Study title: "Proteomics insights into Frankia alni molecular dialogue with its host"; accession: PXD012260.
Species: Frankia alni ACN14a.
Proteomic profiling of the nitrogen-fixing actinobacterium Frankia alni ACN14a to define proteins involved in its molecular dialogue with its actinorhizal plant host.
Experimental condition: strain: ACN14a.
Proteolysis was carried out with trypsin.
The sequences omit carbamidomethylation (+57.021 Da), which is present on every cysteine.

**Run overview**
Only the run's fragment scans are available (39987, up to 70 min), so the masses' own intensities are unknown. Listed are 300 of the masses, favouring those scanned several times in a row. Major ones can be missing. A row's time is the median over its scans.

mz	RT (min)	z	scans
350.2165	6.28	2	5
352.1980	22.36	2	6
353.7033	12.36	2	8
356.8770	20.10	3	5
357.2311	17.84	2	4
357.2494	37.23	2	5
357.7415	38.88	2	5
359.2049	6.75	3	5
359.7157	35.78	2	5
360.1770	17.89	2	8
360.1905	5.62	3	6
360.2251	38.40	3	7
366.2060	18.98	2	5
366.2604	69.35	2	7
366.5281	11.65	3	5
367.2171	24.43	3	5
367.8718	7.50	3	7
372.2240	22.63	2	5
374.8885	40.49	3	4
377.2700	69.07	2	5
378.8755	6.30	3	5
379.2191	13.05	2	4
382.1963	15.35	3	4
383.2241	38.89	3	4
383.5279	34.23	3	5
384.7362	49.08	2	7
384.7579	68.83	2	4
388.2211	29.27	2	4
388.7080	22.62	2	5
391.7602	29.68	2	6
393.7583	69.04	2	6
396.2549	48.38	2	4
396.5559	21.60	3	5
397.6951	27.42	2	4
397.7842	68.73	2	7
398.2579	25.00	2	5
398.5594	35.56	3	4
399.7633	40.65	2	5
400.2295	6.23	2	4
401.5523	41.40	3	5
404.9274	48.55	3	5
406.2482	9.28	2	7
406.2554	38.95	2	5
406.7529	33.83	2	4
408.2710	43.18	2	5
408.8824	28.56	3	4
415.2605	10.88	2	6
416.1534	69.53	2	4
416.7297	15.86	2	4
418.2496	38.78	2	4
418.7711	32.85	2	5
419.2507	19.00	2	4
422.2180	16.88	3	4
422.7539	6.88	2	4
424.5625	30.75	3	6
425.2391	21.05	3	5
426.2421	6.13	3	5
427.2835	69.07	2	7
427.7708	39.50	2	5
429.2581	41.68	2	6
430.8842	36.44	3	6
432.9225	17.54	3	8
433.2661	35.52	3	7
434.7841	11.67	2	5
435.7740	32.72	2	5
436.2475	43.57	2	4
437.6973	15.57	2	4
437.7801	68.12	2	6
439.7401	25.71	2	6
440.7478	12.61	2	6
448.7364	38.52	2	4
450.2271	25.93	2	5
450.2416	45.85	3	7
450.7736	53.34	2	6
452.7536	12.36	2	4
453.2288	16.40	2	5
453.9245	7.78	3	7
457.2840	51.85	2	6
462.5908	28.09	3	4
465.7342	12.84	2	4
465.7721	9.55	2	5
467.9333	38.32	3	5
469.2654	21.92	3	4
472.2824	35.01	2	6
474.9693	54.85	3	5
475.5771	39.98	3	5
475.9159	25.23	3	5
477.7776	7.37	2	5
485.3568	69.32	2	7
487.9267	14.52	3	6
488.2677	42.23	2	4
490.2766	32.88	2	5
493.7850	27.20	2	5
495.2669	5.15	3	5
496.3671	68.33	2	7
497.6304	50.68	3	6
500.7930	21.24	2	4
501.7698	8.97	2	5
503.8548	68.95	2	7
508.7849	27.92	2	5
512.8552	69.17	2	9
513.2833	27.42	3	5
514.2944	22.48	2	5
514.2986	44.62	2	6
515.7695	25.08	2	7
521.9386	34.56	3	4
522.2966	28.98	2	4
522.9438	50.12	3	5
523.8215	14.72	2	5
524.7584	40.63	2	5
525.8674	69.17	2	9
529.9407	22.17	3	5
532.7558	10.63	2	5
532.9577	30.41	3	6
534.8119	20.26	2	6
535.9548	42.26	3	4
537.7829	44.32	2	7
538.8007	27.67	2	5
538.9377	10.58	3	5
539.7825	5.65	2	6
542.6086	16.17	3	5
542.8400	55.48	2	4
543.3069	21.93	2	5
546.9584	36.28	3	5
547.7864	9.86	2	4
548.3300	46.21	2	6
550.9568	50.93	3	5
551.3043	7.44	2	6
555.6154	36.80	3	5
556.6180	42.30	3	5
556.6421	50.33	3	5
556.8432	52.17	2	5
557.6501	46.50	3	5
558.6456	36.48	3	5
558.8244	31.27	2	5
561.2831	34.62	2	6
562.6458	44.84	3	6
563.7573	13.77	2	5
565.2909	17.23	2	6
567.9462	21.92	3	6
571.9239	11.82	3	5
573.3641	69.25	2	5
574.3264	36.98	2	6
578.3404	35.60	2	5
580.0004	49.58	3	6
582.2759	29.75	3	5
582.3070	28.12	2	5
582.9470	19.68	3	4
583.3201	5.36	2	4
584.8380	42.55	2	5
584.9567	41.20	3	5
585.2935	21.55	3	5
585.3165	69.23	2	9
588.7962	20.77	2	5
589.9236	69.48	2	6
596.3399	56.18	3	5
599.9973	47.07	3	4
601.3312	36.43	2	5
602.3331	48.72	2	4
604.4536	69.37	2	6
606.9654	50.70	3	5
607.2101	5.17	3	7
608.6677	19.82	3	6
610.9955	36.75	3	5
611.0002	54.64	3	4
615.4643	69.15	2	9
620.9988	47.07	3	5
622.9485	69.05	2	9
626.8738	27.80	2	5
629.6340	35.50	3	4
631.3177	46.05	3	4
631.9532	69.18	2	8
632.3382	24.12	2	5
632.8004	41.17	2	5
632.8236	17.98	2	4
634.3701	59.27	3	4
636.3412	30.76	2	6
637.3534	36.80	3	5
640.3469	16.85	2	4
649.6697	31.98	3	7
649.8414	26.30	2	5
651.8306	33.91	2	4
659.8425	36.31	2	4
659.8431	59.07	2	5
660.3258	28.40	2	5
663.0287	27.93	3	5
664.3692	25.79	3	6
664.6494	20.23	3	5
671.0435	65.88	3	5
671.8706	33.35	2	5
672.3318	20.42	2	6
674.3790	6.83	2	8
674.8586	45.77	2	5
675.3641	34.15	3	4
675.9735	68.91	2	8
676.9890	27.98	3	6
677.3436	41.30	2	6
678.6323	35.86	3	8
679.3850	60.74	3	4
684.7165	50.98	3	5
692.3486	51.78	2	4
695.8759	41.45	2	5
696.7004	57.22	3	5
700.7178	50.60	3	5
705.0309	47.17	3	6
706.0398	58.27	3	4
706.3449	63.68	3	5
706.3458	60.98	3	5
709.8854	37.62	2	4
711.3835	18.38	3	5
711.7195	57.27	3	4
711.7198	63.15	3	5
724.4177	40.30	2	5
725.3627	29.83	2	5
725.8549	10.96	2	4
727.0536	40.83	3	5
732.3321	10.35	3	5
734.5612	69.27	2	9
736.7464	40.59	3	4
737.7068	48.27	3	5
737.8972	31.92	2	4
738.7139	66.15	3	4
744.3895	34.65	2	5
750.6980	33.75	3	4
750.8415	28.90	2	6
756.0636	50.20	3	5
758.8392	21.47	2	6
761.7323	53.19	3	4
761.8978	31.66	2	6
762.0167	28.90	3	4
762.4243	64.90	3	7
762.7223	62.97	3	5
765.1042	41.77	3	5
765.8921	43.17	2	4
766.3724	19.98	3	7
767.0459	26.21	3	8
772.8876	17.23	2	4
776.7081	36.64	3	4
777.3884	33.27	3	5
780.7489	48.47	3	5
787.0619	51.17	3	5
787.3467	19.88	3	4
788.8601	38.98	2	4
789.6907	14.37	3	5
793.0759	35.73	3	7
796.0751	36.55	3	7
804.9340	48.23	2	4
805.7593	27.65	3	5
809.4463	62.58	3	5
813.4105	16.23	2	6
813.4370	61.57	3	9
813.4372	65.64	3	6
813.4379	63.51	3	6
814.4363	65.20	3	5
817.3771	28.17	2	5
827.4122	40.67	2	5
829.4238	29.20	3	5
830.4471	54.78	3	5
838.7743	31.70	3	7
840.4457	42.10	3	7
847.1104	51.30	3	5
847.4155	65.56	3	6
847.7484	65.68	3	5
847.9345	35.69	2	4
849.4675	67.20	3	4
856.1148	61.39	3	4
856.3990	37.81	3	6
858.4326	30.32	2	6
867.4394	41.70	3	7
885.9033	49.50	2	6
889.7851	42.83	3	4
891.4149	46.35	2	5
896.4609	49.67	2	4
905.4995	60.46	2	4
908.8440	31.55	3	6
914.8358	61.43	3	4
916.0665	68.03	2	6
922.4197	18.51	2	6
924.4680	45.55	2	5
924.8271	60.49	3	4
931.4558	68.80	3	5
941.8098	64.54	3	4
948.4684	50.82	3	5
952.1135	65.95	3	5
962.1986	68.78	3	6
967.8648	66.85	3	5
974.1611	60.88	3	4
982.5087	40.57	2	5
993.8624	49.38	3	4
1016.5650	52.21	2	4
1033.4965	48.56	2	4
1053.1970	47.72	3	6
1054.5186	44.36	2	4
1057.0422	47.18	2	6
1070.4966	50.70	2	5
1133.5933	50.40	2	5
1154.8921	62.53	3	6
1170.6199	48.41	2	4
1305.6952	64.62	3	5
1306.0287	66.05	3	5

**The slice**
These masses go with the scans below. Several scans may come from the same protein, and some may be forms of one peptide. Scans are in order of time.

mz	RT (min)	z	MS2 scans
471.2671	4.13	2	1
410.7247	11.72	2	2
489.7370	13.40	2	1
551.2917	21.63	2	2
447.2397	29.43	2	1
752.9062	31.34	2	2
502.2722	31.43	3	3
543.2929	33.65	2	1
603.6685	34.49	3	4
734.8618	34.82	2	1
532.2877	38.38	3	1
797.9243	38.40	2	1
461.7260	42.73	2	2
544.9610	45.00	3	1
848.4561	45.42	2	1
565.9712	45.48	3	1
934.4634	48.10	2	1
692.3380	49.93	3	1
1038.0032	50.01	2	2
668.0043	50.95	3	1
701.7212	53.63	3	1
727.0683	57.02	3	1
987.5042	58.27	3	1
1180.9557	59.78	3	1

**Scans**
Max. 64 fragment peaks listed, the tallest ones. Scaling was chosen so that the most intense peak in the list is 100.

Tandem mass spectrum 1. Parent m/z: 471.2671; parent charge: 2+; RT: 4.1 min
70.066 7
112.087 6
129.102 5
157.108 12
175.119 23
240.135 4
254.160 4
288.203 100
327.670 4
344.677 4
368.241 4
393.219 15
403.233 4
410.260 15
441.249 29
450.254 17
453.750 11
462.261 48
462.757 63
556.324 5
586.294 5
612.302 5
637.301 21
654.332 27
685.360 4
Candidate: PRREDLR
Assignment confidence: confident
Protein: Carbamoyl phosphate synthase large chain (carB, Q0RF81)
Peak labels:
* 175.119 = y1
* 288.203 = y2
* 403.233 = y3
* 254.160 = b2
* 410.260 = b3
* 654.332 = b5
* 327.670 = b5++
* 157.108 = y1-H2O
* 637.301 = b5-NH3
* 462.261 = parent-H2O++
* 462.757 = parent-NH3++
* 70.066 = immonium P
* 112.087 = immonium R-NH3

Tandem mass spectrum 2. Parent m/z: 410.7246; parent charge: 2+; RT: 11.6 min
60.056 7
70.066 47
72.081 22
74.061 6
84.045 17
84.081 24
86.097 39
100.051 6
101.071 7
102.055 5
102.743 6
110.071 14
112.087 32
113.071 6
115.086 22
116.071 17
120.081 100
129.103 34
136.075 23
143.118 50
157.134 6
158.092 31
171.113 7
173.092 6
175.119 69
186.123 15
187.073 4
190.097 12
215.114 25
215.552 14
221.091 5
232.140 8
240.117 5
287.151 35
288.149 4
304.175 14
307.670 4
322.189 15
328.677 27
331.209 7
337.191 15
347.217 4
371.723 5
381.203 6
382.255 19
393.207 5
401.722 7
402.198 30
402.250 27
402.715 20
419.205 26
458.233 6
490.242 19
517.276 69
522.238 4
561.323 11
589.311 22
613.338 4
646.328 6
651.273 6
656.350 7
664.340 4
Candidate: FRDAVGR
Assignment confidence: confident
Protein: Carbamoyl phosphate synthase large chain (carB, Q0RF81)
Peak labels:
* 175.119 = y1
* 232.140 = y2
* 331.209 = y3
* 402.250 = y4
* 517.276 = y5
* 337.191 = y6++
* 304.175 = b2
* 419.205 = b3
* 490.242 = b4
* 589.311 = b5
* 646.328 = b6
* 158.092 = y1-NH3
* 215.114 = y2-NH3
* 656.350 = y6-NH3
* 328.677 = y6-NH3++
* 287.151 = b2-NH3
* 401.722 = parent-H2O++
* 143.118 = internal AV-CO
* 171.113 = internal AV
* 187.073 = internal DA
* 72.081 = immonium V
* 112.087 = immonium R-NH3
* 120.081 = immonium F

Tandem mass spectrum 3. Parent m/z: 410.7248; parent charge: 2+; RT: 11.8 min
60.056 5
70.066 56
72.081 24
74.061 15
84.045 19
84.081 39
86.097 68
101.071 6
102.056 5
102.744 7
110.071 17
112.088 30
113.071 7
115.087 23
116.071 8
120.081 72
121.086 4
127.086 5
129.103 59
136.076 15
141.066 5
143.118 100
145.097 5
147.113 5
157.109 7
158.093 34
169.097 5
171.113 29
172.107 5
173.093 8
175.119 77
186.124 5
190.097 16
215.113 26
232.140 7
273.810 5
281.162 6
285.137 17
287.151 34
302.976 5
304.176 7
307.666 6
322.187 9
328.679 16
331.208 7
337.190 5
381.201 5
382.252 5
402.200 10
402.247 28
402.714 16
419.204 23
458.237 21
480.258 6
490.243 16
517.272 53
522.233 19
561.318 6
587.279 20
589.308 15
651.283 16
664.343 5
Same precursor as scan 2 and at about the same time. Shared peaks include that scan's b4, b5, y1, y2, y3, y4, y5 and y6++.
Candidate: FRDAVGR
Assignment confidence: confident
Protein: Carbamoyl phosphate synthase large chain (carB, Q0RF81)
Peak labels:
* 175.119 = y1
* 232.140 = y2
* 331.208 = y3
* 402.247 = y4
* 517.272 = y5
* 337.190 = y6++
* 304.176 = b2
* 419.204 = b3
* 490.243 = b4
* 589.308 = b5
* 157.109 = y1-H2O
* 158.093 = y1-NH3
* 215.113 = y2-NH3
* 328.679 = y6-NH3++
* 287.151 = b2-NH3
* 561.318 = a5
* 72.081 = immonium V
* 112.088 = immonium R-NH3
* 120.081 = immonium F
* 121.086 = immonium F iso1

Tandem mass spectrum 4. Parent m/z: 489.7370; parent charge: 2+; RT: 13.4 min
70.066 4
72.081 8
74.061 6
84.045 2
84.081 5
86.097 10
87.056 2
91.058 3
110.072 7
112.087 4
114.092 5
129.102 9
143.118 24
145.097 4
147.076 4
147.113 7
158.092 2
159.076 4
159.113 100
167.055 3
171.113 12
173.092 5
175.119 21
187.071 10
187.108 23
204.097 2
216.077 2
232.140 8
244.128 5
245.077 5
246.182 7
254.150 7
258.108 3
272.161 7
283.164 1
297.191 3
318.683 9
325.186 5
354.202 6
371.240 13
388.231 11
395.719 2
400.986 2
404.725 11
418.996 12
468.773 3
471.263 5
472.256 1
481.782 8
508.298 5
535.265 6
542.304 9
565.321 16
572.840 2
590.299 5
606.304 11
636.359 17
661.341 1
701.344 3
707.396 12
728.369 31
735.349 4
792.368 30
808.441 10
Candidate: SVGEAM[Oxidation]GVGR
Assignment confidence: confident
Protein: Carbamoyl phosphate synthase large chain (carB, Q0RF81)
Peak labels:
* 175.119 = y1
* 232.140 = y2
* 388.231 = y4
* 535.265 = y5
* 606.304 = y6
* 735.349 = y7
* 792.368 = y8
* 187.108 = b2
* 244.128 = b3
* 158.092 = y1-NH3
* 542.304 = y6-CH4SO
* 728.369 = y8-CH4SO
* 159.113 = a2
* 258.108 = internal GEA
* 72.081 = immonium V
* 84.045 = immonium E-H2O
* 112.087 = immonium R-NH3

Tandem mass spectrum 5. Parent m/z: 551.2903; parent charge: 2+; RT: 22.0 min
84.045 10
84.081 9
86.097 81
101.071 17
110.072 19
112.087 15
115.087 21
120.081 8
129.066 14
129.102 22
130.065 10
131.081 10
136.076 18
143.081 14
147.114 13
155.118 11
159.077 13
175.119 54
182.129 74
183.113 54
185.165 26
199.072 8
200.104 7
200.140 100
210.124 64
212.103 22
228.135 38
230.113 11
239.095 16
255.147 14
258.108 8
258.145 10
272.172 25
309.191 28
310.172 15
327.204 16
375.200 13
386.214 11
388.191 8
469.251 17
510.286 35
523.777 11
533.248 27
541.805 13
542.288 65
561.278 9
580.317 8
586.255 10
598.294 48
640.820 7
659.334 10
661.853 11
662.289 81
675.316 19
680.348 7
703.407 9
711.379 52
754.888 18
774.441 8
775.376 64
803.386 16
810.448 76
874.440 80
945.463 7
Candidate: QVVIEM[Oxidation]NPR
Assignment confidence: confident
Protein: Carbamoyl phosphate synthase large chain (carB, Q0RF81)
Peak labels:
* 175.119 = y1
* 272.172 = y2
* 386.214 = y3
* 533.248 = y4
* 662.289 = y5
* 775.376 = y6
* 388.191 = y6++
* 874.440 = y7
* 228.135 = b2
* 327.204 = b3
* 255.147 = y2-NH3
* 469.251 = y4-CH4SO
* 598.294 = y5-CH4SO
* 711.379 = y6-CH4SO
* 810.448 = y7-CH4SO
* 210.124 = b2-H2O
* 309.191 = b3-H2O
* 310.172 = b3-NH3
* 101.071 = a1
* 200.140 = a2
* 542.288 = parent-H2O++
* 212.103 = internal NP
* 84.045 = immonium E-H2O
* 86.097 = immonium L/I
* 112.087 = immonium R-NH3
Probable second peptide in the scan: ASAAQNWAER, charge 2, m/z 552.26; its peaks: b2 159.077, b3 230.113, y3 375.200, y4 561.278, y5 675.316

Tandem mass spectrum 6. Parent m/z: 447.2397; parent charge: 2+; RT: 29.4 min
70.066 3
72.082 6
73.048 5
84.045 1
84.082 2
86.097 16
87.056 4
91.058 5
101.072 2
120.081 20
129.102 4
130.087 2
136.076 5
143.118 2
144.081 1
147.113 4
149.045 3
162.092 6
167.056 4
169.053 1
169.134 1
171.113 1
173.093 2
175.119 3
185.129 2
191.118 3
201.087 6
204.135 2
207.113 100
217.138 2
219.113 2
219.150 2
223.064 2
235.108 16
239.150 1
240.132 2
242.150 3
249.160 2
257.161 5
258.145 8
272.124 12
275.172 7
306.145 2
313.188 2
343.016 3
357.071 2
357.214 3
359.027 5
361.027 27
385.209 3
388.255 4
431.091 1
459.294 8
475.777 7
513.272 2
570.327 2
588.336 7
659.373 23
Candidate: SFAEALQK
Assignment confidence: confident
Protein: Carbamoyl phosphate synthase large chain (carB, Q0RF81)
Peak labels:
* 147.113 = y1
* 275.172 = y2
* 388.255 = y3
* 459.294 = y4
* 588.336 = y5
* 659.373 = y6
* 235.108 = b2
* 306.145 = b3
* 129.102 = y1-H2O
* 130.087 = y1-NH3
* 257.161 = y2-H2O
* 258.145 = y2-NH3
* 570.327 = y5-H2O
* 207.113 = a2
* 173.093 = internal AE-CO
* 185.129 = internal AL
* 191.118 = internal FA-CO
* 201.087 = internal AE
* 219.113 = internal FA
* 242.150 = internal LQ
* 272.124 = internal AEA
* 313.188 = internal ALQ
* 385.209 = internal AEAL
* 84.045 = immonium E-H2O
* 84.082 = immonium K-NH3
* 86.097 = immonium L/I
* 101.072 = immonium Q
* 120.081 = immonium F

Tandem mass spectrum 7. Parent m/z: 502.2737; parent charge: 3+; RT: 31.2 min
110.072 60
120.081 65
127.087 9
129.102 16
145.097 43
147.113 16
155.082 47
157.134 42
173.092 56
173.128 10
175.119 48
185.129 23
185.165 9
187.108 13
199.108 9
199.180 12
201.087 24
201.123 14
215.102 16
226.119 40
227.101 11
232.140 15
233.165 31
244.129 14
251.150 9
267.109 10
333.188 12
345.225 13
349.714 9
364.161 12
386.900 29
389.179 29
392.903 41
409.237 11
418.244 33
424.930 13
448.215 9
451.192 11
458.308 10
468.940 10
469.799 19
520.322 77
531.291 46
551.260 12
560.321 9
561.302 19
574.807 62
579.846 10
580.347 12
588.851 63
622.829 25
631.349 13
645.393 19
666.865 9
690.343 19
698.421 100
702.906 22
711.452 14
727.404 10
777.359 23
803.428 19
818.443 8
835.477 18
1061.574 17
Candidate: ATAISPEHPVLVDR
Assignment confidence: confident
Protein: Carbamoyl phosphate synthase large chain (carB, Q0RF81)
Peak labels:
* 175.119 = y1
* 698.421 = y6
* 349.714 = y6++
* 835.477 = y7
* 418.244 = y7++
* 1061.574 = y9
* 531.291 = y9++
* 574.807 = y10++
* 631.349 = y11++
* 666.865 = y12++
* 173.092 = b2
* 244.129 = b3
* 409.237 = y7-H2O++
* 155.082 = b2-H2O
* 226.119 = b3-H2O
* 145.097 = a2
* 157.134 = internal AI-CO
* 173.128 = internal IS-CO
* 185.129 = internal AI
* 187.108 = internal VD-CO
* 199.108 = internal PE-CO
* 201.123 = internal IS
* 215.102 = internal VD
* 227.101 = internal PE
* 267.109 = internal EH
* 364.161 = internal PEH
* 451.192 = internal SPEH
* 110.072 = immonium H

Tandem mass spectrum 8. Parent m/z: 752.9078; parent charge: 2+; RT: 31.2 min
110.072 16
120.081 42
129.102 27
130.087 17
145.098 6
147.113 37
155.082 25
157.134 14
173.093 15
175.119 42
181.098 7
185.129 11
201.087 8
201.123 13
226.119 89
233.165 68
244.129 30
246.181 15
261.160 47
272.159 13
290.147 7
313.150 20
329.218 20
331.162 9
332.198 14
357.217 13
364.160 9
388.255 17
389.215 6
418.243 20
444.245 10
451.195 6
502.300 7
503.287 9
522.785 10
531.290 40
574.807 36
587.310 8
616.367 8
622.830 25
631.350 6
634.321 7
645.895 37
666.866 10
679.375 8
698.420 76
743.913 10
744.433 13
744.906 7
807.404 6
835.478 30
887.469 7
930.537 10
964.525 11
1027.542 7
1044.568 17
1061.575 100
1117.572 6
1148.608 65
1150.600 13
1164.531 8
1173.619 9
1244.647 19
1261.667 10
Same neutral mass as scan 7, in a different charge state and at about the same time. Shared peaks include that scan's y6, y7, y7++, y9, y9++, y10++, y11++ and y12++.
Candidate: ATAISPEHPVLVDR
Assignment confidence: confident
Protein: Carbamoyl phosphate synthase large chain (carB, Q0RF81)
Peak labels:
* 175.119 = y1
* 290.147 = y2
* 389.215 = y3
* 502.300 = y4
* 698.420 = y6
* 835.478 = y7
* 418.243 = y7++
* 964.525 = y8
* 1061.575 = y9
* 531.290 = y9++
* 1148.608 = y10
* 574.807 = y10++
* 631.350 = y11++
* 666.866 = y12++
* 173.093 = b2
* 244.129 = b3
* 357.217 = b4
* 444.245 = b5
* 807.404 = b8
* 622.830 = y11-NH3++
* 155.082 = b2-H2O
* 226.119 = b3-H2O
* 145.098 = a2
* 329.218 = a4
* 157.134 = internal AI-CO
* 185.129 = internal AI
* 201.123 = internal IS
* 272.159 = internal AIS
* 364.160 = internal PEH
* 451.195 = internal SPEH
* 110.072 = immonium H
Probable second peptide in the scan: FLAENGEKIDAAVK, charge 2, m/z 752.90; its peaks: y1 147.113, y2 246.181, b2 261.160, b3 332.198, y4 388.255, y5 503.287, y6 616.367, y10 1044.568, y11 1173.619, y12 1244.647

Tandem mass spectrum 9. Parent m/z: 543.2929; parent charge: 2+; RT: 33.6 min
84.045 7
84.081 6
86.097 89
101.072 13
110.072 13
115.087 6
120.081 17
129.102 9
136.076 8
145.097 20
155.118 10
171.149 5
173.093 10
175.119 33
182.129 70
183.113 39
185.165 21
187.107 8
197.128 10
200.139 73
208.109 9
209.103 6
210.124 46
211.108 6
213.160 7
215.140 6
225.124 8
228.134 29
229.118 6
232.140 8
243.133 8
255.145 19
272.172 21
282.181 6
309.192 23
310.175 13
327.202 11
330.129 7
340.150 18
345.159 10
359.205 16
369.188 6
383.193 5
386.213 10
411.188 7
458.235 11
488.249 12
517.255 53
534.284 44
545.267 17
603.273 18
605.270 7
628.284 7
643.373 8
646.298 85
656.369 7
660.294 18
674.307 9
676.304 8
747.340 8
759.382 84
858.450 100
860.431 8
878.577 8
Relative to scan 5, the neutral mass is about 15.99 Da lighter. Shared peaks include that scan's b2, b3, y1, y2 and y3. Shifted by that mass: scan 5's y4 to 517.255, y5 to 646.298, y6 to 759.382, y7 to 858.450.
Candidate: QVVIEMNPR
Assignment confidence: confident
Protein: Carbamoyl phosphate synthase large chain (carB, Q0RF81)
Peak labels:
* 175.119 = y1
* 272.172 = y2
* 386.213 = y3
* 517.255 = y4
* 646.298 = y5
* 759.382 = y6
* 858.450 = y7
* 228.134 = b2
* 327.202 = b3
* 255.145 = y2-NH3
* 369.188 = y3-NH3
* 628.284 = y5-H2O
* 210.124 = b2-H2O
* 211.108 = b2-NH3
* 309.192 = b3-H2O
* 310.175 = b3-NH3
* 101.072 = a1
* 200.139 = a2
* 534.284 = parent-H2O++
* 185.165 = internal VI-CO
* 213.160 = internal VI
* 215.140 = internal IE-CO
* 225.124 = internal IE-H2O
* 243.133 = internal IE
* 84.045 = immonium E-H2O
* 86.097 = immonium L/I
Probable second peptide in the scan: SKQSLVLDVDSPEGR, charge 3, m/z 543.95; its peaks: y2 232.140, y4 458.235, y5 545.267, b6 643.373, y6 660.294

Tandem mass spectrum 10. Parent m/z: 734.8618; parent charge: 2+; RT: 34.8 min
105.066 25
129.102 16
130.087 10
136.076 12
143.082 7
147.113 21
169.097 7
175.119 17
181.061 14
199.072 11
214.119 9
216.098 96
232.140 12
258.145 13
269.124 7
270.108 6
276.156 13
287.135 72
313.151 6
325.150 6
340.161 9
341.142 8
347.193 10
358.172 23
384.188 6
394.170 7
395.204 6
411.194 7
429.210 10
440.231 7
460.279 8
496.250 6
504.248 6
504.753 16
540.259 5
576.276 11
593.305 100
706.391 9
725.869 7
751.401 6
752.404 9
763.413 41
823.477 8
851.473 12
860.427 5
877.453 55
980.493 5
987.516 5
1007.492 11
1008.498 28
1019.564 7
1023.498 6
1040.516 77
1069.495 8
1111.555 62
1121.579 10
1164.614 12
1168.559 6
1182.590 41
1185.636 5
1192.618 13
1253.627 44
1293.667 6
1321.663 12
Candidate: SQAAAYNGLPTYGR
Assignment confidence: confident
Protein: Carbamoyl phosphate synthase large chain (carB, Q0RF81)
Peak labels:
* 175.119 = y1
* 232.140 = y2
* 395.204 = y3
* 496.250 = y4
* 593.305 = y5
* 706.391 = y6
* 763.413 = y7
* 877.453 = y8
* 1040.516 = y9
* 1111.555 = y10
* 1182.590 = y11
* 1253.627 = y12
* 216.098 = b2
* 287.135 = b3
* 358.172 = b4
* 429.210 = b5
* 576.276 = y5-NH3
* 860.427 = y8-NH3
* 1023.498 = y9-NH3
* 199.072 = b2-NH3
* 269.124 = b3-H2O
* 270.108 = b3-NH3
* 340.161 = b4-H2O
* 341.142 = b4-NH3
* 143.082 = internal AA
* 214.119 = internal AAA
* 136.076 = immonium Y
Probable second peptide in the scan: YRGYPIQELAEK, charge 2, m/z 733.89; its peaks: y1 147.113, y2 276.156, y3 347.193, y4 460.279, b4 540.259, b8 1007.492

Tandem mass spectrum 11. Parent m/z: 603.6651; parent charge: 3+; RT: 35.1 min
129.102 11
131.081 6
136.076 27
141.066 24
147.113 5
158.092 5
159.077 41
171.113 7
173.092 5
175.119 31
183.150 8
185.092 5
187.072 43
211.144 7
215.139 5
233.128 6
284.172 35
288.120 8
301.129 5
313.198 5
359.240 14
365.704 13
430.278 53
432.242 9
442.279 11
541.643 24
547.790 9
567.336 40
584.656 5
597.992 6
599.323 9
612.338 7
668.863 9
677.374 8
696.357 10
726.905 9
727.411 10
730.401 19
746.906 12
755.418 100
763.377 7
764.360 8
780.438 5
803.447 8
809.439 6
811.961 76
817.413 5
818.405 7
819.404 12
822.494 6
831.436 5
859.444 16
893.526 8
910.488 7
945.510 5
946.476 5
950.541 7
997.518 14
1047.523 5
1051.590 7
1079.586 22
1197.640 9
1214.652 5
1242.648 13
Candidate: GELGVRPLQEYHAALR
Assignment confidence: confident
Protein: Carbamoyl phosphate synthase large chain (carB, Q0RF81)
Peak labels:
* 175.119 = y1
* 359.240 = y3
* 430.278 = y4
* 567.336 = y5
* 284.172 = y5++
* 730.401 = y6
* 365.704 = y6++
* 859.444 = y7
* 1197.640 = y10
* 599.323 = y10++
* 677.374 = y11++
* 726.905 = y12++
* 755.418 = y13++
* 811.961 = y14++
* 541.643 = y14+++
* 584.656 = y15+++
* 187.072 = b2
* 950.541 = b9
* 1079.586 = b10
* 1242.648 = b11
* 158.092 = y1-NH3
* 668.863 = y11-NH3++
* 746.906 = y13-NH3++
* 803.447 = y14-NH3++
* 159.077 = a2
* 1051.590 = a10
* 1214.652 = a11
* 597.992 = parent-NH3+++
* 171.113 = internal LG
* 301.129 = internal YH
* 313.198 = internal GVR
* 136.076 = immonium Y
* 727.411 = y12++ iso1
Probable second peptide in the scan: LPSTIYTPSTK, charge 2, m/z 604.33; its peaks: y1 147.113, b2 211.144, y4 432.242, y6 696.357, y7 809.439, y8 910.488, y9 997.518

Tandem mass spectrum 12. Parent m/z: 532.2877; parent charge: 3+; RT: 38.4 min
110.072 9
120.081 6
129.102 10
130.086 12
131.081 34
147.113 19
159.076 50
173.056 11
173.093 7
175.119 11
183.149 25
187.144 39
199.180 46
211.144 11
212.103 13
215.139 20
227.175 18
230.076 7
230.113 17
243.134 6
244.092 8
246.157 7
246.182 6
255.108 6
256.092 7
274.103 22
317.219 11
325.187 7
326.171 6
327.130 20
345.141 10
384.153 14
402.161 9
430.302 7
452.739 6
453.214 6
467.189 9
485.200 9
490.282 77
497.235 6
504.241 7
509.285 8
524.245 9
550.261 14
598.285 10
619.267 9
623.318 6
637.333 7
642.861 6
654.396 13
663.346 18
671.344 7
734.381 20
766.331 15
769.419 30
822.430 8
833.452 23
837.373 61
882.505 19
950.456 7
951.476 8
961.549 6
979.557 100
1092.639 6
Candidate: TGDGATLPLDSHIAVK
Assignment confidence: confident
Protein: Carbamoyl phosphate synthase large chain (carB, Q0RF81)
Peak labels:
* 147.113 = y1
* 246.182 = y2
* 317.219 = y3
* 430.302 = y4
* 654.396 = y6
* 769.419 = y7
* 882.505 = y8
* 979.557 = y9
* 490.282 = y9++
* 1092.639 = y10
* 159.076 = b2
* 274.103 = b3
* 402.161 = b5
* 129.102 = y1-H2O
* 130.086 = y1-NH3
* 961.549 = y9-H2O
* 256.092 = b3-H2O
* 384.153 = b5-H2O
* 485.200 = b6-H2O
* 598.285 = b7-H2O
* 131.081 = a2
* 173.056 = internal GD
* 173.093 = internal AT
* 183.149 = internal LP-CO
* 187.144 = internal TL-CO
* 211.144 = internal LP
* 212.103 = internal GAT-H2O
* 215.139 = internal TL
* 230.076 = internal GDG
* 230.113 = internal GAT
* 244.092 = internal DGA
* 326.171 = internal PLD
* 345.141 = internal DGAT
* 550.261 = internal PLDSH
* 663.346 = internal PLDSHI
* 110.072 = immonium H
Probable second peptide in the scan: IIAFDEEAR, charge 2, m/z 532.27; its peaks: y1 175.119, b2 227.175, y2 246.157, y4 504.241, y5 619.267, y7 837.373, y8 950.456

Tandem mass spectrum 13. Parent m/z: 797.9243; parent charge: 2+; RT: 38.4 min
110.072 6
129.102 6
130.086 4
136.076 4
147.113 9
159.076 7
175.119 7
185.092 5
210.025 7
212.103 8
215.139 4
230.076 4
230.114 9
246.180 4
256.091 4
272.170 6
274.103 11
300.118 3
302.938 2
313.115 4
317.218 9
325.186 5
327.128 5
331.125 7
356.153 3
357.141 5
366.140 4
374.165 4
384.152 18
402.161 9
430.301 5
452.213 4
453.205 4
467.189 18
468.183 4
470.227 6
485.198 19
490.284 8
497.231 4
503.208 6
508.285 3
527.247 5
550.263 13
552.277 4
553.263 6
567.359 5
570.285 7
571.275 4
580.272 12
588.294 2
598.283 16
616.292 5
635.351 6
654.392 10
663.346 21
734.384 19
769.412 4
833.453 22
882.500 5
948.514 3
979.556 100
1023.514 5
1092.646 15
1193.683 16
The same neutral mass as scan 12, at another charge and at about the same time. Shared peaks include that scan's y3, y4, y6, y7, y8, y9, y9++ and y10.
Candidate: TGDGATLPLDSHIAVK
Assignment confidence: confident
Protein: Carbamoyl phosphate synthase large chain (carB, Q0RF81)
Peak labels:
* 147.113 = y1
* 246.180 = y2
* 317.218 = y3
* 430.301 = y4
* 567.359 = y5
* 654.392 = y6
* 769.412 = y7
* 882.500 = y8
* 979.556 = y9
* 490.284 = y9++
* 1092.646 = y10
* 1193.683 = y11
* 159.076 = b2
* 274.103 = b3
* 331.125 = b4
* 402.161 = b5
* 503.208 = b6
* 616.292 = b7
* 129.102 = y1-H2O
* 130.086 = y1-NH3
* 256.091 = b3-H2O
* 313.115 = b4-H2O
* 384.152 = b5-H2O
* 485.198 = b6-H2O
* 598.283 = b7-H2O
* 374.165 = a5
* 588.294 = a7
* 212.103 = internal GAT-H2O
* 215.139 = internal TL
* 230.076 = internal GDG
* 230.114 = internal GAT
* 453.205 = internal LDSH
* 550.263 = internal PLDSH
* 663.346 = internal PLDSHI
* 110.072 = immonium H

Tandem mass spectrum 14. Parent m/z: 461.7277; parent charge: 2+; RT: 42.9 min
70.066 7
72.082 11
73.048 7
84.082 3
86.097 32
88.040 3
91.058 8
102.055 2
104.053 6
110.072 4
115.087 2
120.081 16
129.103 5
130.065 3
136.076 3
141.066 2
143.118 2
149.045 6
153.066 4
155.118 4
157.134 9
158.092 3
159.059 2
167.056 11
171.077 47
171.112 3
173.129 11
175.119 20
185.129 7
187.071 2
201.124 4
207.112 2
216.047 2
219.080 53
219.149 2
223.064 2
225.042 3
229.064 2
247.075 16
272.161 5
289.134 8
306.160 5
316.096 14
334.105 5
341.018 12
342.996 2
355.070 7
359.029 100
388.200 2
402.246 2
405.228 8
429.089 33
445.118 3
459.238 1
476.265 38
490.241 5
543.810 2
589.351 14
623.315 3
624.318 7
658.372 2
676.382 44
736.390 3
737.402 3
Candidate: DMSIAVMR
Assignment confidence: confident
Protein: Carbamoyl phosphate synthase large chain (carB, Q0RF81)
Peak labels:
* 175.119 = y1
* 306.160 = y2
* 405.228 = y3
* 476.265 = y4
* 589.351 = y5
* 676.382 = y6
* 247.075 = b2
* 334.105 = b3
* 158.092 = y1-NH3
* 289.134 = y2-NH3
* 388.200 = y3-NH3
* 459.238 = y4-NH3
* 658.372 = y6-H2O
* 229.064 = b2-H2O
* 316.096 = b3-H2O
* 88.040 = a1
* 219.080 = a2
* 143.118 = internal AV-CO
* 157.134 = internal IA-CO
* 171.112 = internal AV
* 173.129 = internal SI-CO
* 185.129 = internal IA
* 201.124 = internal SI
* 272.161 = internal SIA
* 72.082 = immonium V
* 86.097 = immonium L/I
* 104.053 = immonium M

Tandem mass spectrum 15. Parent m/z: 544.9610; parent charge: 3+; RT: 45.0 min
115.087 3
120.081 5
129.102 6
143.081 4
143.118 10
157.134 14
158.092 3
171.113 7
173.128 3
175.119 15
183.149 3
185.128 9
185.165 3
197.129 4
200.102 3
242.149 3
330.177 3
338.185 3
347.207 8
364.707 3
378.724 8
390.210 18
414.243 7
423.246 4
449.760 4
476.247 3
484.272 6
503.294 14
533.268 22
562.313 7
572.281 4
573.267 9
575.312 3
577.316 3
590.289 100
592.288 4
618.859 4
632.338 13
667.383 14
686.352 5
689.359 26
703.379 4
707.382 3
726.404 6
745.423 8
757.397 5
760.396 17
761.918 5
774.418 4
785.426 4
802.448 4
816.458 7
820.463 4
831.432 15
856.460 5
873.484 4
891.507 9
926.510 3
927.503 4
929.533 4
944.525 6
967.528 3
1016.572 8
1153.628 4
Candidate: QAFKDIVAAVGGETAR
Assignment confidence: confident
Protein: Carbamoyl phosphate synthase large chain (carB, Q0RF81)
Peak labels:
* 175.119 = y1
* 347.207 = y3
* 476.247 = y4
* 533.268 = y5
* 689.359 = y7
* 760.396 = y8
* 831.432 = y9
* 200.102 = b2
* 590.289 = b5
* 703.379 = b6
* 802.448 = b7
* 873.484 = b8
* 944.525 = b9
* 158.092 = y1-NH3
* 330.177 = y3-NH3
* 572.281 = b5-H2O
* 573.267 = b5-NH3
* 686.352 = b6-NH3
* 785.426 = b7-NH3
* 856.460 = b8-NH3
* 926.510 = b9-H2O
* 927.503 = b9-NH3
* 115.087 = internal AA-CO
* 143.081 = internal AA
* 143.118 = internal VA-CO
* 171.113 = internal VA
* 242.149 = internal VAA
* 120.081 = immonium F

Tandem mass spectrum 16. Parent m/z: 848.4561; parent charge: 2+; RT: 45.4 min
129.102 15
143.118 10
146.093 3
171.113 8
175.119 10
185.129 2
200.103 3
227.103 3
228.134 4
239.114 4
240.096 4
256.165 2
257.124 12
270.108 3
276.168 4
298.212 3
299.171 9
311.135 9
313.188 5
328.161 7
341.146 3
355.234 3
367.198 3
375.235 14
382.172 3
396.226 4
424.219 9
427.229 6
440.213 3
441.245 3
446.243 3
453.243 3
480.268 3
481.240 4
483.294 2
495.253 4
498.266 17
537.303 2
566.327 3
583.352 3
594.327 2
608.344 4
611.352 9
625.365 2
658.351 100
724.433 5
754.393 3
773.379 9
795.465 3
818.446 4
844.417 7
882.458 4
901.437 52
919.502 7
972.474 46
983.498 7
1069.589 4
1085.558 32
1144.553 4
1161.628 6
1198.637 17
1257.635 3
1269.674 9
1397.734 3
Candidate: AVQQALLAGADPADVTR
Assignment confidence: confident
Protein: Carbamoyl phosphate synthase large chain (carB, Q0RF81)
Peak labels:
* 175.119 = y1
* 276.168 = y2
* 375.235 = y3
* 658.351 = y6
* 773.379 = y7
* 844.417 = y8
* 901.437 = y9
* 972.474 = y10
* 1085.558 = y11
* 1198.637 = y12
* 1269.674 = y13
* 1397.734 = y14
* 171.113 = b2
* 299.171 = b3
* 427.229 = b4
* 498.266 = b5
* 611.352 = b6
* 724.433 = b7
* 795.465 = b8
* 754.393 = y15-H2O++
* 481.240 = b5-NH3
* 594.327 = b6-NH3
* 143.118 = a2
* 583.352 = a6
* 185.129 = internal AL
* 200.103 = internal QA
* 228.134 = internal VQ
* 257.124 = internal QQ
* 298.212 = internal ALL
* 313.188 = internal QAL
* 328.161 = internal QQA
* 341.146 = internal GADP
* 355.234 = internal LLAG
* 441.245 = internal QQAL

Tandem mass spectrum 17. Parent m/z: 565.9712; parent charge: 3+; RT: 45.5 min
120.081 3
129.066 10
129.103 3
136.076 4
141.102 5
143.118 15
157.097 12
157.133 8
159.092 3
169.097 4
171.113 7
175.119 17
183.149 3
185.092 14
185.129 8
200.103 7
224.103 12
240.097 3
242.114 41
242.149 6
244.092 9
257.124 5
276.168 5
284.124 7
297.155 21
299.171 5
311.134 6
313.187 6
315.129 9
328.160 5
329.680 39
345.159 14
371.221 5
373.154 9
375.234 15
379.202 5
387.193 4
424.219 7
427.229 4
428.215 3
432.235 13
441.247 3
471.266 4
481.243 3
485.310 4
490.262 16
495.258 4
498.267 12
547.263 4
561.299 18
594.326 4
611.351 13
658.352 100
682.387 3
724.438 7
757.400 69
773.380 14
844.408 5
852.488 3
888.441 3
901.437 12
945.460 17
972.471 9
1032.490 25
Same neutral mass as scan 16, at another charge and at about the same time. Shared peaks include scan 16's y1, y2, y3, y6, y7, y8, y9 and y10.
Candidate: AVQQALLAGADPADVTR
Assignment confidence: confident
Protein: Carbamoyl phosphate synthase large chain (carB, Q0RF81)
Peak labels:
* 175.119 = y1
* 276.168 = y2
* 375.234 = y3
* 490.262 = y4
* 561.299 = y5
* 658.352 = y6
* 329.680 = y6++
* 773.380 = y7
* 387.193 = y7++
* 844.408 = y8
* 901.437 = y9
* 972.471 = y10
* 171.113 = b2
* 299.171 = b3
* 427.229 = b4
* 498.267 = b5
* 611.351 = b6
* 724.438 = b7
* 852.488 = b9
* 481.243 = b5-NH3
* 594.326 = b6-NH3
* 143.118 = a2
* 129.066 = internal AG
* 141.102 = internal PA-CO
* 157.133 = internal AL-CO
* 169.097 = internal PA
* 185.129 = internal AL
* 200.103 = internal QA
* 242.149 = internal LAG
* 244.092 = internal GAD
* 257.124 = internal QQ
* 284.124 = internal ADP
* 313.187 = internal QAL
* 315.129 = internal AGAD
* 328.160 = internal QQA
* 441.247 = internal QQAL

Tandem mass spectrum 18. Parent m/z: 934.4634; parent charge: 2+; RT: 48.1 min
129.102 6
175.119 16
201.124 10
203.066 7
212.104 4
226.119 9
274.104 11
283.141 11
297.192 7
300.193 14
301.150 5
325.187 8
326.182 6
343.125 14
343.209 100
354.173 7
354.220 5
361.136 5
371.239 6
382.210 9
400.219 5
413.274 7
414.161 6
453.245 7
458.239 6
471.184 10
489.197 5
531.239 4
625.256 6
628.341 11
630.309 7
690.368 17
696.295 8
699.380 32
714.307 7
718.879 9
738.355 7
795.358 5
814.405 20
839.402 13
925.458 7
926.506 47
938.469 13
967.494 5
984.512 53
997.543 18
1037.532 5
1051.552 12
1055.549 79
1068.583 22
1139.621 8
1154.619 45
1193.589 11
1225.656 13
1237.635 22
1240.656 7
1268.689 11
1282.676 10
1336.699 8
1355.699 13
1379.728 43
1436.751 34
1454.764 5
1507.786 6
Candidate: SDASAGPGAVAGLDAGLDPAR
Assignment confidence: confident
Protein: Carbamoyl phosphate synthase large chain (carB, Q0RF81)
Peak labels:
* 175.119 = y1
* 343.209 = y3
* 458.239 = y4
* 628.341 = y6
* 699.380 = y7
* 814.405 = y8
* 984.512 = y10
* 1055.549 = y11
* 1154.619 = y12
* 1225.656 = y13
* 1282.676 = y14
* 1379.728 = y15
* 690.368 = y15++
* 1436.751 = y16
* 718.879 = y16++
* 1507.786 = y17
* 203.066 = b2
* 274.104 = b3
* 361.136 = b4
* 489.197 = b6
* 714.307 = b9
* 326.182 = y3-NH3
* 967.494 = y10-NH3
* 1037.532 = y11-H2O
* 343.125 = b4-H2O
* 414.161 = b5-H2O
* 471.184 = b6-H2O
* 625.256 = b8-H2O
* 696.295 = b9-H2O
* 795.358 = b10-H2O
* 925.458 = parent-H2O++
* 212.104 = internal GPG
* 226.119 = internal AGP
* 283.141 = internal AGPG
* 325.187 = internal PGAV
* 453.245 = internal PGAVAG

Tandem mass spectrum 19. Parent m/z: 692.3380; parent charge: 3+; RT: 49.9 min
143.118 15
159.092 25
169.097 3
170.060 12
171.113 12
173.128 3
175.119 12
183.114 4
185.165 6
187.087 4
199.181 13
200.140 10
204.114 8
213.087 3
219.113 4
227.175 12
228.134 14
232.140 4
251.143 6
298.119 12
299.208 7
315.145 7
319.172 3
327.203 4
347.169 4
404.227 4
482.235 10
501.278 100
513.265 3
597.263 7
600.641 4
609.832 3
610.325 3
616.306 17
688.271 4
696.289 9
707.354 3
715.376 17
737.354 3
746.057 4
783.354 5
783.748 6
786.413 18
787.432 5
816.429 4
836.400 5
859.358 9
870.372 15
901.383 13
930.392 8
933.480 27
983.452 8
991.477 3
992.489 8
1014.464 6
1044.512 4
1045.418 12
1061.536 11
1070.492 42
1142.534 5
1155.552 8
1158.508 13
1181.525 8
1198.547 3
Candidate: AVGVDAGGCNIQFAVDPATGR
Assignment confidence: confident
Protein: Carbamoyl phosphate synthase large chain (carB, Q0RF81)
Peak labels:
* 175.119 = y1
* 232.140 = y2
* 404.227 = y4
* 501.278 = y5
* 251.143 = y5++
* 616.306 = y6
* 715.376 = y7
* 786.413 = y8
* 933.480 = y9
* 1061.536 = y10
* 171.113 = b2
* 228.134 = b3
* 327.203 = b4
* 513.265 = b6
* 901.383 = b10
* 1014.464 = b11
* 1142.534 = b12
* 1044.512 = y10-NH3
* 143.118 = a2
* 200.140 = a3
* 299.208 = a4
* 169.097 = internal PA
* 213.087 = internal DP
* 219.113 = internal FA
Probable second peptide in the scan: LLLDAYGYEGDR, charge 2, m/z 692.84; its peaks: b2 227.175, y3 347.169, y7 859.358, y8 930.392, y9 1045.418, y10 1158.508

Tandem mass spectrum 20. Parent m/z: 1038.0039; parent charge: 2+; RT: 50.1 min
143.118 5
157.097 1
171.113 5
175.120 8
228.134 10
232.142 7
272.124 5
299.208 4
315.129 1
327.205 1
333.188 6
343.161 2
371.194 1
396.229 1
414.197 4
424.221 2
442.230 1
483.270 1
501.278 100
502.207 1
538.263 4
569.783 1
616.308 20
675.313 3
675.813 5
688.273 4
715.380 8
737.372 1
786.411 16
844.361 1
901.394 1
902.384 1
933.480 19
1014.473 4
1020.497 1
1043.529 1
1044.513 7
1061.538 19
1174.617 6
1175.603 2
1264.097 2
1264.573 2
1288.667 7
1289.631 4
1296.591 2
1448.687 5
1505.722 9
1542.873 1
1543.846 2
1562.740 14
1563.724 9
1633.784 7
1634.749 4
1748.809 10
The same neutral mass as scan 19, at another charge and at about the same time. Recurring here: scan 19's y1, y2, y5, y6, y7, y8, y9 and y10.
Candidate: AVGVDAGGCNIQFAVDPATGR
Assignment confidence: confident
Protein: Carbamoyl phosphate synthase large chain (carB, Q0RF81)
Peak labels:
* 175.120 = y1
* 232.142 = y2
* 333.188 = y3
* 501.278 = y5
* 616.308 = y6
* 715.380 = y7
* 786.411 = y8
* 933.480 = y9
* 1061.538 = y10
* 1174.617 = y11
* 1288.667 = y12
* 1448.687 = y13
* 1505.722 = y14
* 1562.740 = y15
* 1633.784 = y16
* 1748.809 = y17
* 171.113 = b2
* 228.134 = b3
* 327.205 = b4
* 442.230 = b5
* 901.394 = b10
* 1014.473 = b11
* 483.270 = y5-H2O
* 1043.529 = y10-H2O
* 1044.513 = y10-NH3
* 424.221 = b5-H2O
* 143.118 = a2
* 299.208 = a4
* 157.097 = internal VG
* 272.124 = internal GVD
* 343.161 = internal GVDA
* 371.194 = internal VGVD

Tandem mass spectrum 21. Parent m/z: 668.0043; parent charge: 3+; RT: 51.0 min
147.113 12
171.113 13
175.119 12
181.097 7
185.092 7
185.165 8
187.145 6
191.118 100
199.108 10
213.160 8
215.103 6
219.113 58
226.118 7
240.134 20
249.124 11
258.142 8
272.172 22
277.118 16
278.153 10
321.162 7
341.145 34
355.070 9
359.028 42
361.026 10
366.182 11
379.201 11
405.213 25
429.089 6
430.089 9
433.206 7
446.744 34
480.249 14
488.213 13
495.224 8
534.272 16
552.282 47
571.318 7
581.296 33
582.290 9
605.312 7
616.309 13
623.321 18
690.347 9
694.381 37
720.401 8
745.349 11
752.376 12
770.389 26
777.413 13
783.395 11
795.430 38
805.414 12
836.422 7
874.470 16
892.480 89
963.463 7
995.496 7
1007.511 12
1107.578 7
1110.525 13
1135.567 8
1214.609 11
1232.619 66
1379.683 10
Candidate: FAFEKFPGADPTLTTTMK
Assignment confidence: confident
Protein: Carbamoyl phosphate synthase large chain (carB, Q0RF81)
Peak labels:
* 147.113 = y1
* 278.153 = y2
* 379.201 = y3
* 480.249 = y4
* 581.296 = y5
* 694.381 = y6
* 795.430 = y7
* 892.480 = y8
* 446.744 = y8++
* 1007.511 = y9
* 1135.567 = y11
* 1232.619 = y12
* 1379.683 = y13
* 690.347 = y13++
* 219.113 = b2
* 366.182 = b3
* 495.224 = b4
* 623.321 = b5
* 770.389 = b6
* 995.496 = b9
* 1110.525 = b10
* 181.097 = y3-H2O++
* 777.413 = y7-H2O
* 874.470 = y8-H2O
* 1214.609 = y12-H2O
* 605.312 = b5-H2O
* 752.376 = b6-H2O
* 191.118 = a2
* 171.113 = internal PT-CO
* 199.108 = internal PT
* 226.118 = internal PGA
* 249.124 = internal FE-CO
* 277.118 = internal FE
* 341.145 = internal PGAD
* 405.213 = internal FEK
* 552.282 = internal FEKF

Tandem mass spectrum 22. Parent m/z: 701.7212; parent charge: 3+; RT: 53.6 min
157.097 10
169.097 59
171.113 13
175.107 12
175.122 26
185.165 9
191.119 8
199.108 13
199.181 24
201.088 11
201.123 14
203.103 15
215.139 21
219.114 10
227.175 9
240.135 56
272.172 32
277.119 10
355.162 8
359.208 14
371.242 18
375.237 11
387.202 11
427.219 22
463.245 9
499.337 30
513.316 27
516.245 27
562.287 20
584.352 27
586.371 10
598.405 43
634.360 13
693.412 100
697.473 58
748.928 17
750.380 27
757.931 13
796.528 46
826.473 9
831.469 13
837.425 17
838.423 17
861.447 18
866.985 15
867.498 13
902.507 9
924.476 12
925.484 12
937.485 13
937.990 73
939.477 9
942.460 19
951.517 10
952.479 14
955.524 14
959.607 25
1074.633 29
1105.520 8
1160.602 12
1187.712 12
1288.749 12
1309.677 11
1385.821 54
Candidate: TTPAAFEPTLDYVVVKVPR
Assignment confidence: confident
Protein: Carbamoyl phosphate synthase large chain (carB, Q0RF81)
Peak labels:
* 175.122 = y1
* 272.172 = y2
* 371.242 = y3
* 499.337 = y4
* 598.405 = y5
* 697.473 = y6
* 959.607 = y8
* 1074.633 = y9
* 1187.712 = y10
* 1385.821 = y12
* 693.412 = y12++
* 757.931 = y13++
* 831.469 = y14++
* 866.985 = y15++
* 902.507 = y16++
* 634.360 = y17+++
* 203.103 = b2
* 748.928 = y13-H2O++
* 175.107 = a2
* 169.097 = internal PA
* 171.113 = internal TP-CO
* 191.119 = internal AF-CO
* 199.108 = internal TP
* 215.139 = internal TL
* 219.114 = internal AF
* 240.135 = internal PAA
* 277.119 = internal FE
* 387.202 = internal PAAF
* 427.219 = internal PTLD
* 516.245 = internal PAAFE

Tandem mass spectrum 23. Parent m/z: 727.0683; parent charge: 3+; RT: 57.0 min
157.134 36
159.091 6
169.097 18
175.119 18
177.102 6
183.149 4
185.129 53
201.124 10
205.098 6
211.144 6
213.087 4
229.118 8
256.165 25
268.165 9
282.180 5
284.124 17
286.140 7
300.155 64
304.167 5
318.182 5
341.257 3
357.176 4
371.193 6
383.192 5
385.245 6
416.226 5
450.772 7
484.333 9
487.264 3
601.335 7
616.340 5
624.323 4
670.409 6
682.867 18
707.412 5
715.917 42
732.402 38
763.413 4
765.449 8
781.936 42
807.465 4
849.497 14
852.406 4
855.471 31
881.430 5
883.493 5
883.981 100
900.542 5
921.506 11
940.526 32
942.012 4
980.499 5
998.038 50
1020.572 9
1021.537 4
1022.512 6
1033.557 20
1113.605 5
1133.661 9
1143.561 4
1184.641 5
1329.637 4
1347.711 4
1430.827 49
Candidate: LADLGFVVYATEGTAQVLRR
Assignment confidence: confident
Protein: Carbamoyl phosphate synthase large chain (carB, Q0RF81)
Peak labels:
* 175.119 = y1
* 900.542 = y8
* 450.772 = y8++
* 601.335 = y11++
* 682.867 = y12++
* 732.402 = y13++
* 781.936 = y14++
* 855.471 = y15++
* 883.981 = y16++
* 940.526 = y17++
* 998.038 = y18++
* 1033.557 = y19++
* 185.129 = b2
* 300.155 = b3
* 1113.605 = y10-NH3
* 1184.641 = y11-NH3
* 1347.711 = y12-NH3
* 157.134 = a2
* 177.102 = internal GF-CO
* 201.124 = internal DL-CO
* 205.098 = internal GF
* 229.118 = internal DL
* 286.140 = internal DLG
* 304.167 = internal GFV
* 318.182 = internal LGF
* 357.176 = internal ADLG

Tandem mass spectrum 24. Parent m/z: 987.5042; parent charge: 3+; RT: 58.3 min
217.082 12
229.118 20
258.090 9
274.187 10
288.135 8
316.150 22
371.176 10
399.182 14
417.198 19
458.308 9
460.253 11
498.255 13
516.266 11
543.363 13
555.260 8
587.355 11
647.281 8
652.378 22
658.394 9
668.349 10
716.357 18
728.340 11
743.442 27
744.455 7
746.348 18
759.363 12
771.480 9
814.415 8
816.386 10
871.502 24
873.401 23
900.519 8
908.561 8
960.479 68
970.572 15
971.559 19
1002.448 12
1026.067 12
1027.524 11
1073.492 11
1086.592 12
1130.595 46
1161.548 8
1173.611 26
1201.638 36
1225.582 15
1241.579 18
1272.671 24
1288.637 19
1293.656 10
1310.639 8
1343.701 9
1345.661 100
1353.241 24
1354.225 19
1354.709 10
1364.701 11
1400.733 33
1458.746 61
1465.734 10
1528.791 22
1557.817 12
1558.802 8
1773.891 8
Candidate: TACVSAGVPCITTIQGAAACVQGVEALVR selected as M+1
Assignment confidence: confident
Protein: Carbamoyl phosphate synthase large chain (carB, Q0RF81)
Peak labels:
* 274.187 = y2
* 458.308 = y4
* 587.355 = y5
* 743.442 = y7
* 871.502 = y8
* 970.572 = y9
* 1130.595 = y10
* 1201.638 = y11
* 1272.671 = y12
* 1343.701 = y13
* 1400.733 = y14
* 1528.791 = y15
* 647.281 = b7
* 746.348 = b8
* 728.340 = b8-H2O
* 371.176 = internal PCI

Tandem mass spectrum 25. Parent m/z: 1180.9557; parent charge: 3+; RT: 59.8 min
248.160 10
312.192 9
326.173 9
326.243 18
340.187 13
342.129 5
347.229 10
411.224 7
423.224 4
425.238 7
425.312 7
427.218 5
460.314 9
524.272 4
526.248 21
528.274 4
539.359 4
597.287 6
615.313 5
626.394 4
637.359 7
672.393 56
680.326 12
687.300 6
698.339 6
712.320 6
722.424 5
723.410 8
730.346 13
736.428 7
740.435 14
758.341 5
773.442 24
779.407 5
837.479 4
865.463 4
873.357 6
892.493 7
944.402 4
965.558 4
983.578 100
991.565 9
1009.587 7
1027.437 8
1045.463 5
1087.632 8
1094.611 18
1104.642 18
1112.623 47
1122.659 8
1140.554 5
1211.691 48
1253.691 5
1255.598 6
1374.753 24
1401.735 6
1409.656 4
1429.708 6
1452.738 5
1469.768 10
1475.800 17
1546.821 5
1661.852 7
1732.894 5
Candidate: VILVNSNPATIMTDPELADATYVEPITPDIVTK
Assignment confidence: confident
Protein: Carbamoyl phosphate synthase large chain (carB, Q0RF81)
Peak labels:
* 248.160 = y2
* 347.229 = y3
* 460.314 = y4
* 672.393 = y6
* 773.442 = y7
* 983.578 = y9
* 1112.623 = y10
* 1211.691 = y11
* 1374.753 = y12
* 1475.800 = y13
* 1546.821 = y14
* 1661.852 = y15
* 1732.894 = y16
* 326.243 = b3
* 425.312 = b4
* 539.359 = b5
* 626.394 = b6
* 740.435 = b7
* 837.479 = b8
* 1122.659 = b11
* 1253.691 = b12
* 1469.768 = b14
* 965.558 = y9-H2O
* 1094.611 = y10-H2O
* 722.424 = b7-H2O
* 723.410 = b7-NH3
* 991.565 = b10-H2O
* 1104.642 = b11-H2O
* 1452.738 = b14-NH3
* 312.192 = internal PIT
* 326.173 = internal VEP
* 340.187 = internal PEL
* 342.129 = internal DPE
* 411.224 = internal PELA
* 425.238 = internal PDIV
* 427.218 = internal ITPD
* 524.272 = internal PITPD
* 526.248 = internal PELAD
* 597.287 = internal PELADA
* 637.359 = internal PITPDI

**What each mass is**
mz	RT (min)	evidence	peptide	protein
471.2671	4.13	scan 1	PRREDLR	carB
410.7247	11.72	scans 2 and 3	FRDAVGR	carB
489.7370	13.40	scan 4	SVGEAM[Oxidation]GVGR	carB
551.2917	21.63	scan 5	QVVIEM[Oxidation]NPR	carB
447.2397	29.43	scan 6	SFAEALQK	carB
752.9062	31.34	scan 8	ATAISPEHPVLVDR	carB
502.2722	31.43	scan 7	ATAISPEHPVLVDR	carB
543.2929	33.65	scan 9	QVVIEMNPR	carB
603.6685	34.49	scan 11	GELGVRPLQEYHAALR	carB
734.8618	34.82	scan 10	SQAAAYNGLPTYGR	carB
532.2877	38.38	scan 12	TGDGATLPLDSHIAVK	carB
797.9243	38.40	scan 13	TGDGATLPLDSHIAVK	carB
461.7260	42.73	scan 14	DMSIAVMR	carB
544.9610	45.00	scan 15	QAFKDIVAAVGGETAR	carB
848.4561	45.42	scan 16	AVQQALLAGADPADVTR	carB
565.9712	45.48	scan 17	AVQQALLAGADPADVTR	carB
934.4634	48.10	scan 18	SDASAGPGAVAGLDAGLDPAR	carB
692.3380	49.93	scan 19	AVGVDAGGCNIQFAVDPATGR	carB
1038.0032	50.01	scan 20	AVGVDAGGCNIQFAVDPATGR	carB
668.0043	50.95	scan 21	FAFEKFPGADPTLTTTMK	carB
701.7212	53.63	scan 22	TTPAAFEPTLDYVVVKVPR	carB
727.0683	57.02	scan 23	LADLGFVVYATEGTAQVLRR	carB
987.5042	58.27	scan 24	TACVSAGVPCITTIQGAAACVQGVEALVR selected as M+1	carB
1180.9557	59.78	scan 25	VILVNSNPATIMTDPELADATYVEPITPDIVTK	carB

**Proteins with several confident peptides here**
- Scans 1, 2, 3, 4, 5, 6, 7, 8, 9, 10, 11, 12, 13, 14, 15, 16, 17, 18, 19, 20, 21, 22, 23, 24 and 25: 19 peptides of Carbamoyl phosphate synthase large chain (carB, Q0RF81). These scans cover residues 2-8, 44-76, 130-145, 266-303, 342-396, 434-450, 734-747, 879-894, 903-909, 939-952, 972-991, 1042-1086 and 1238-1258 of its 1261 residues.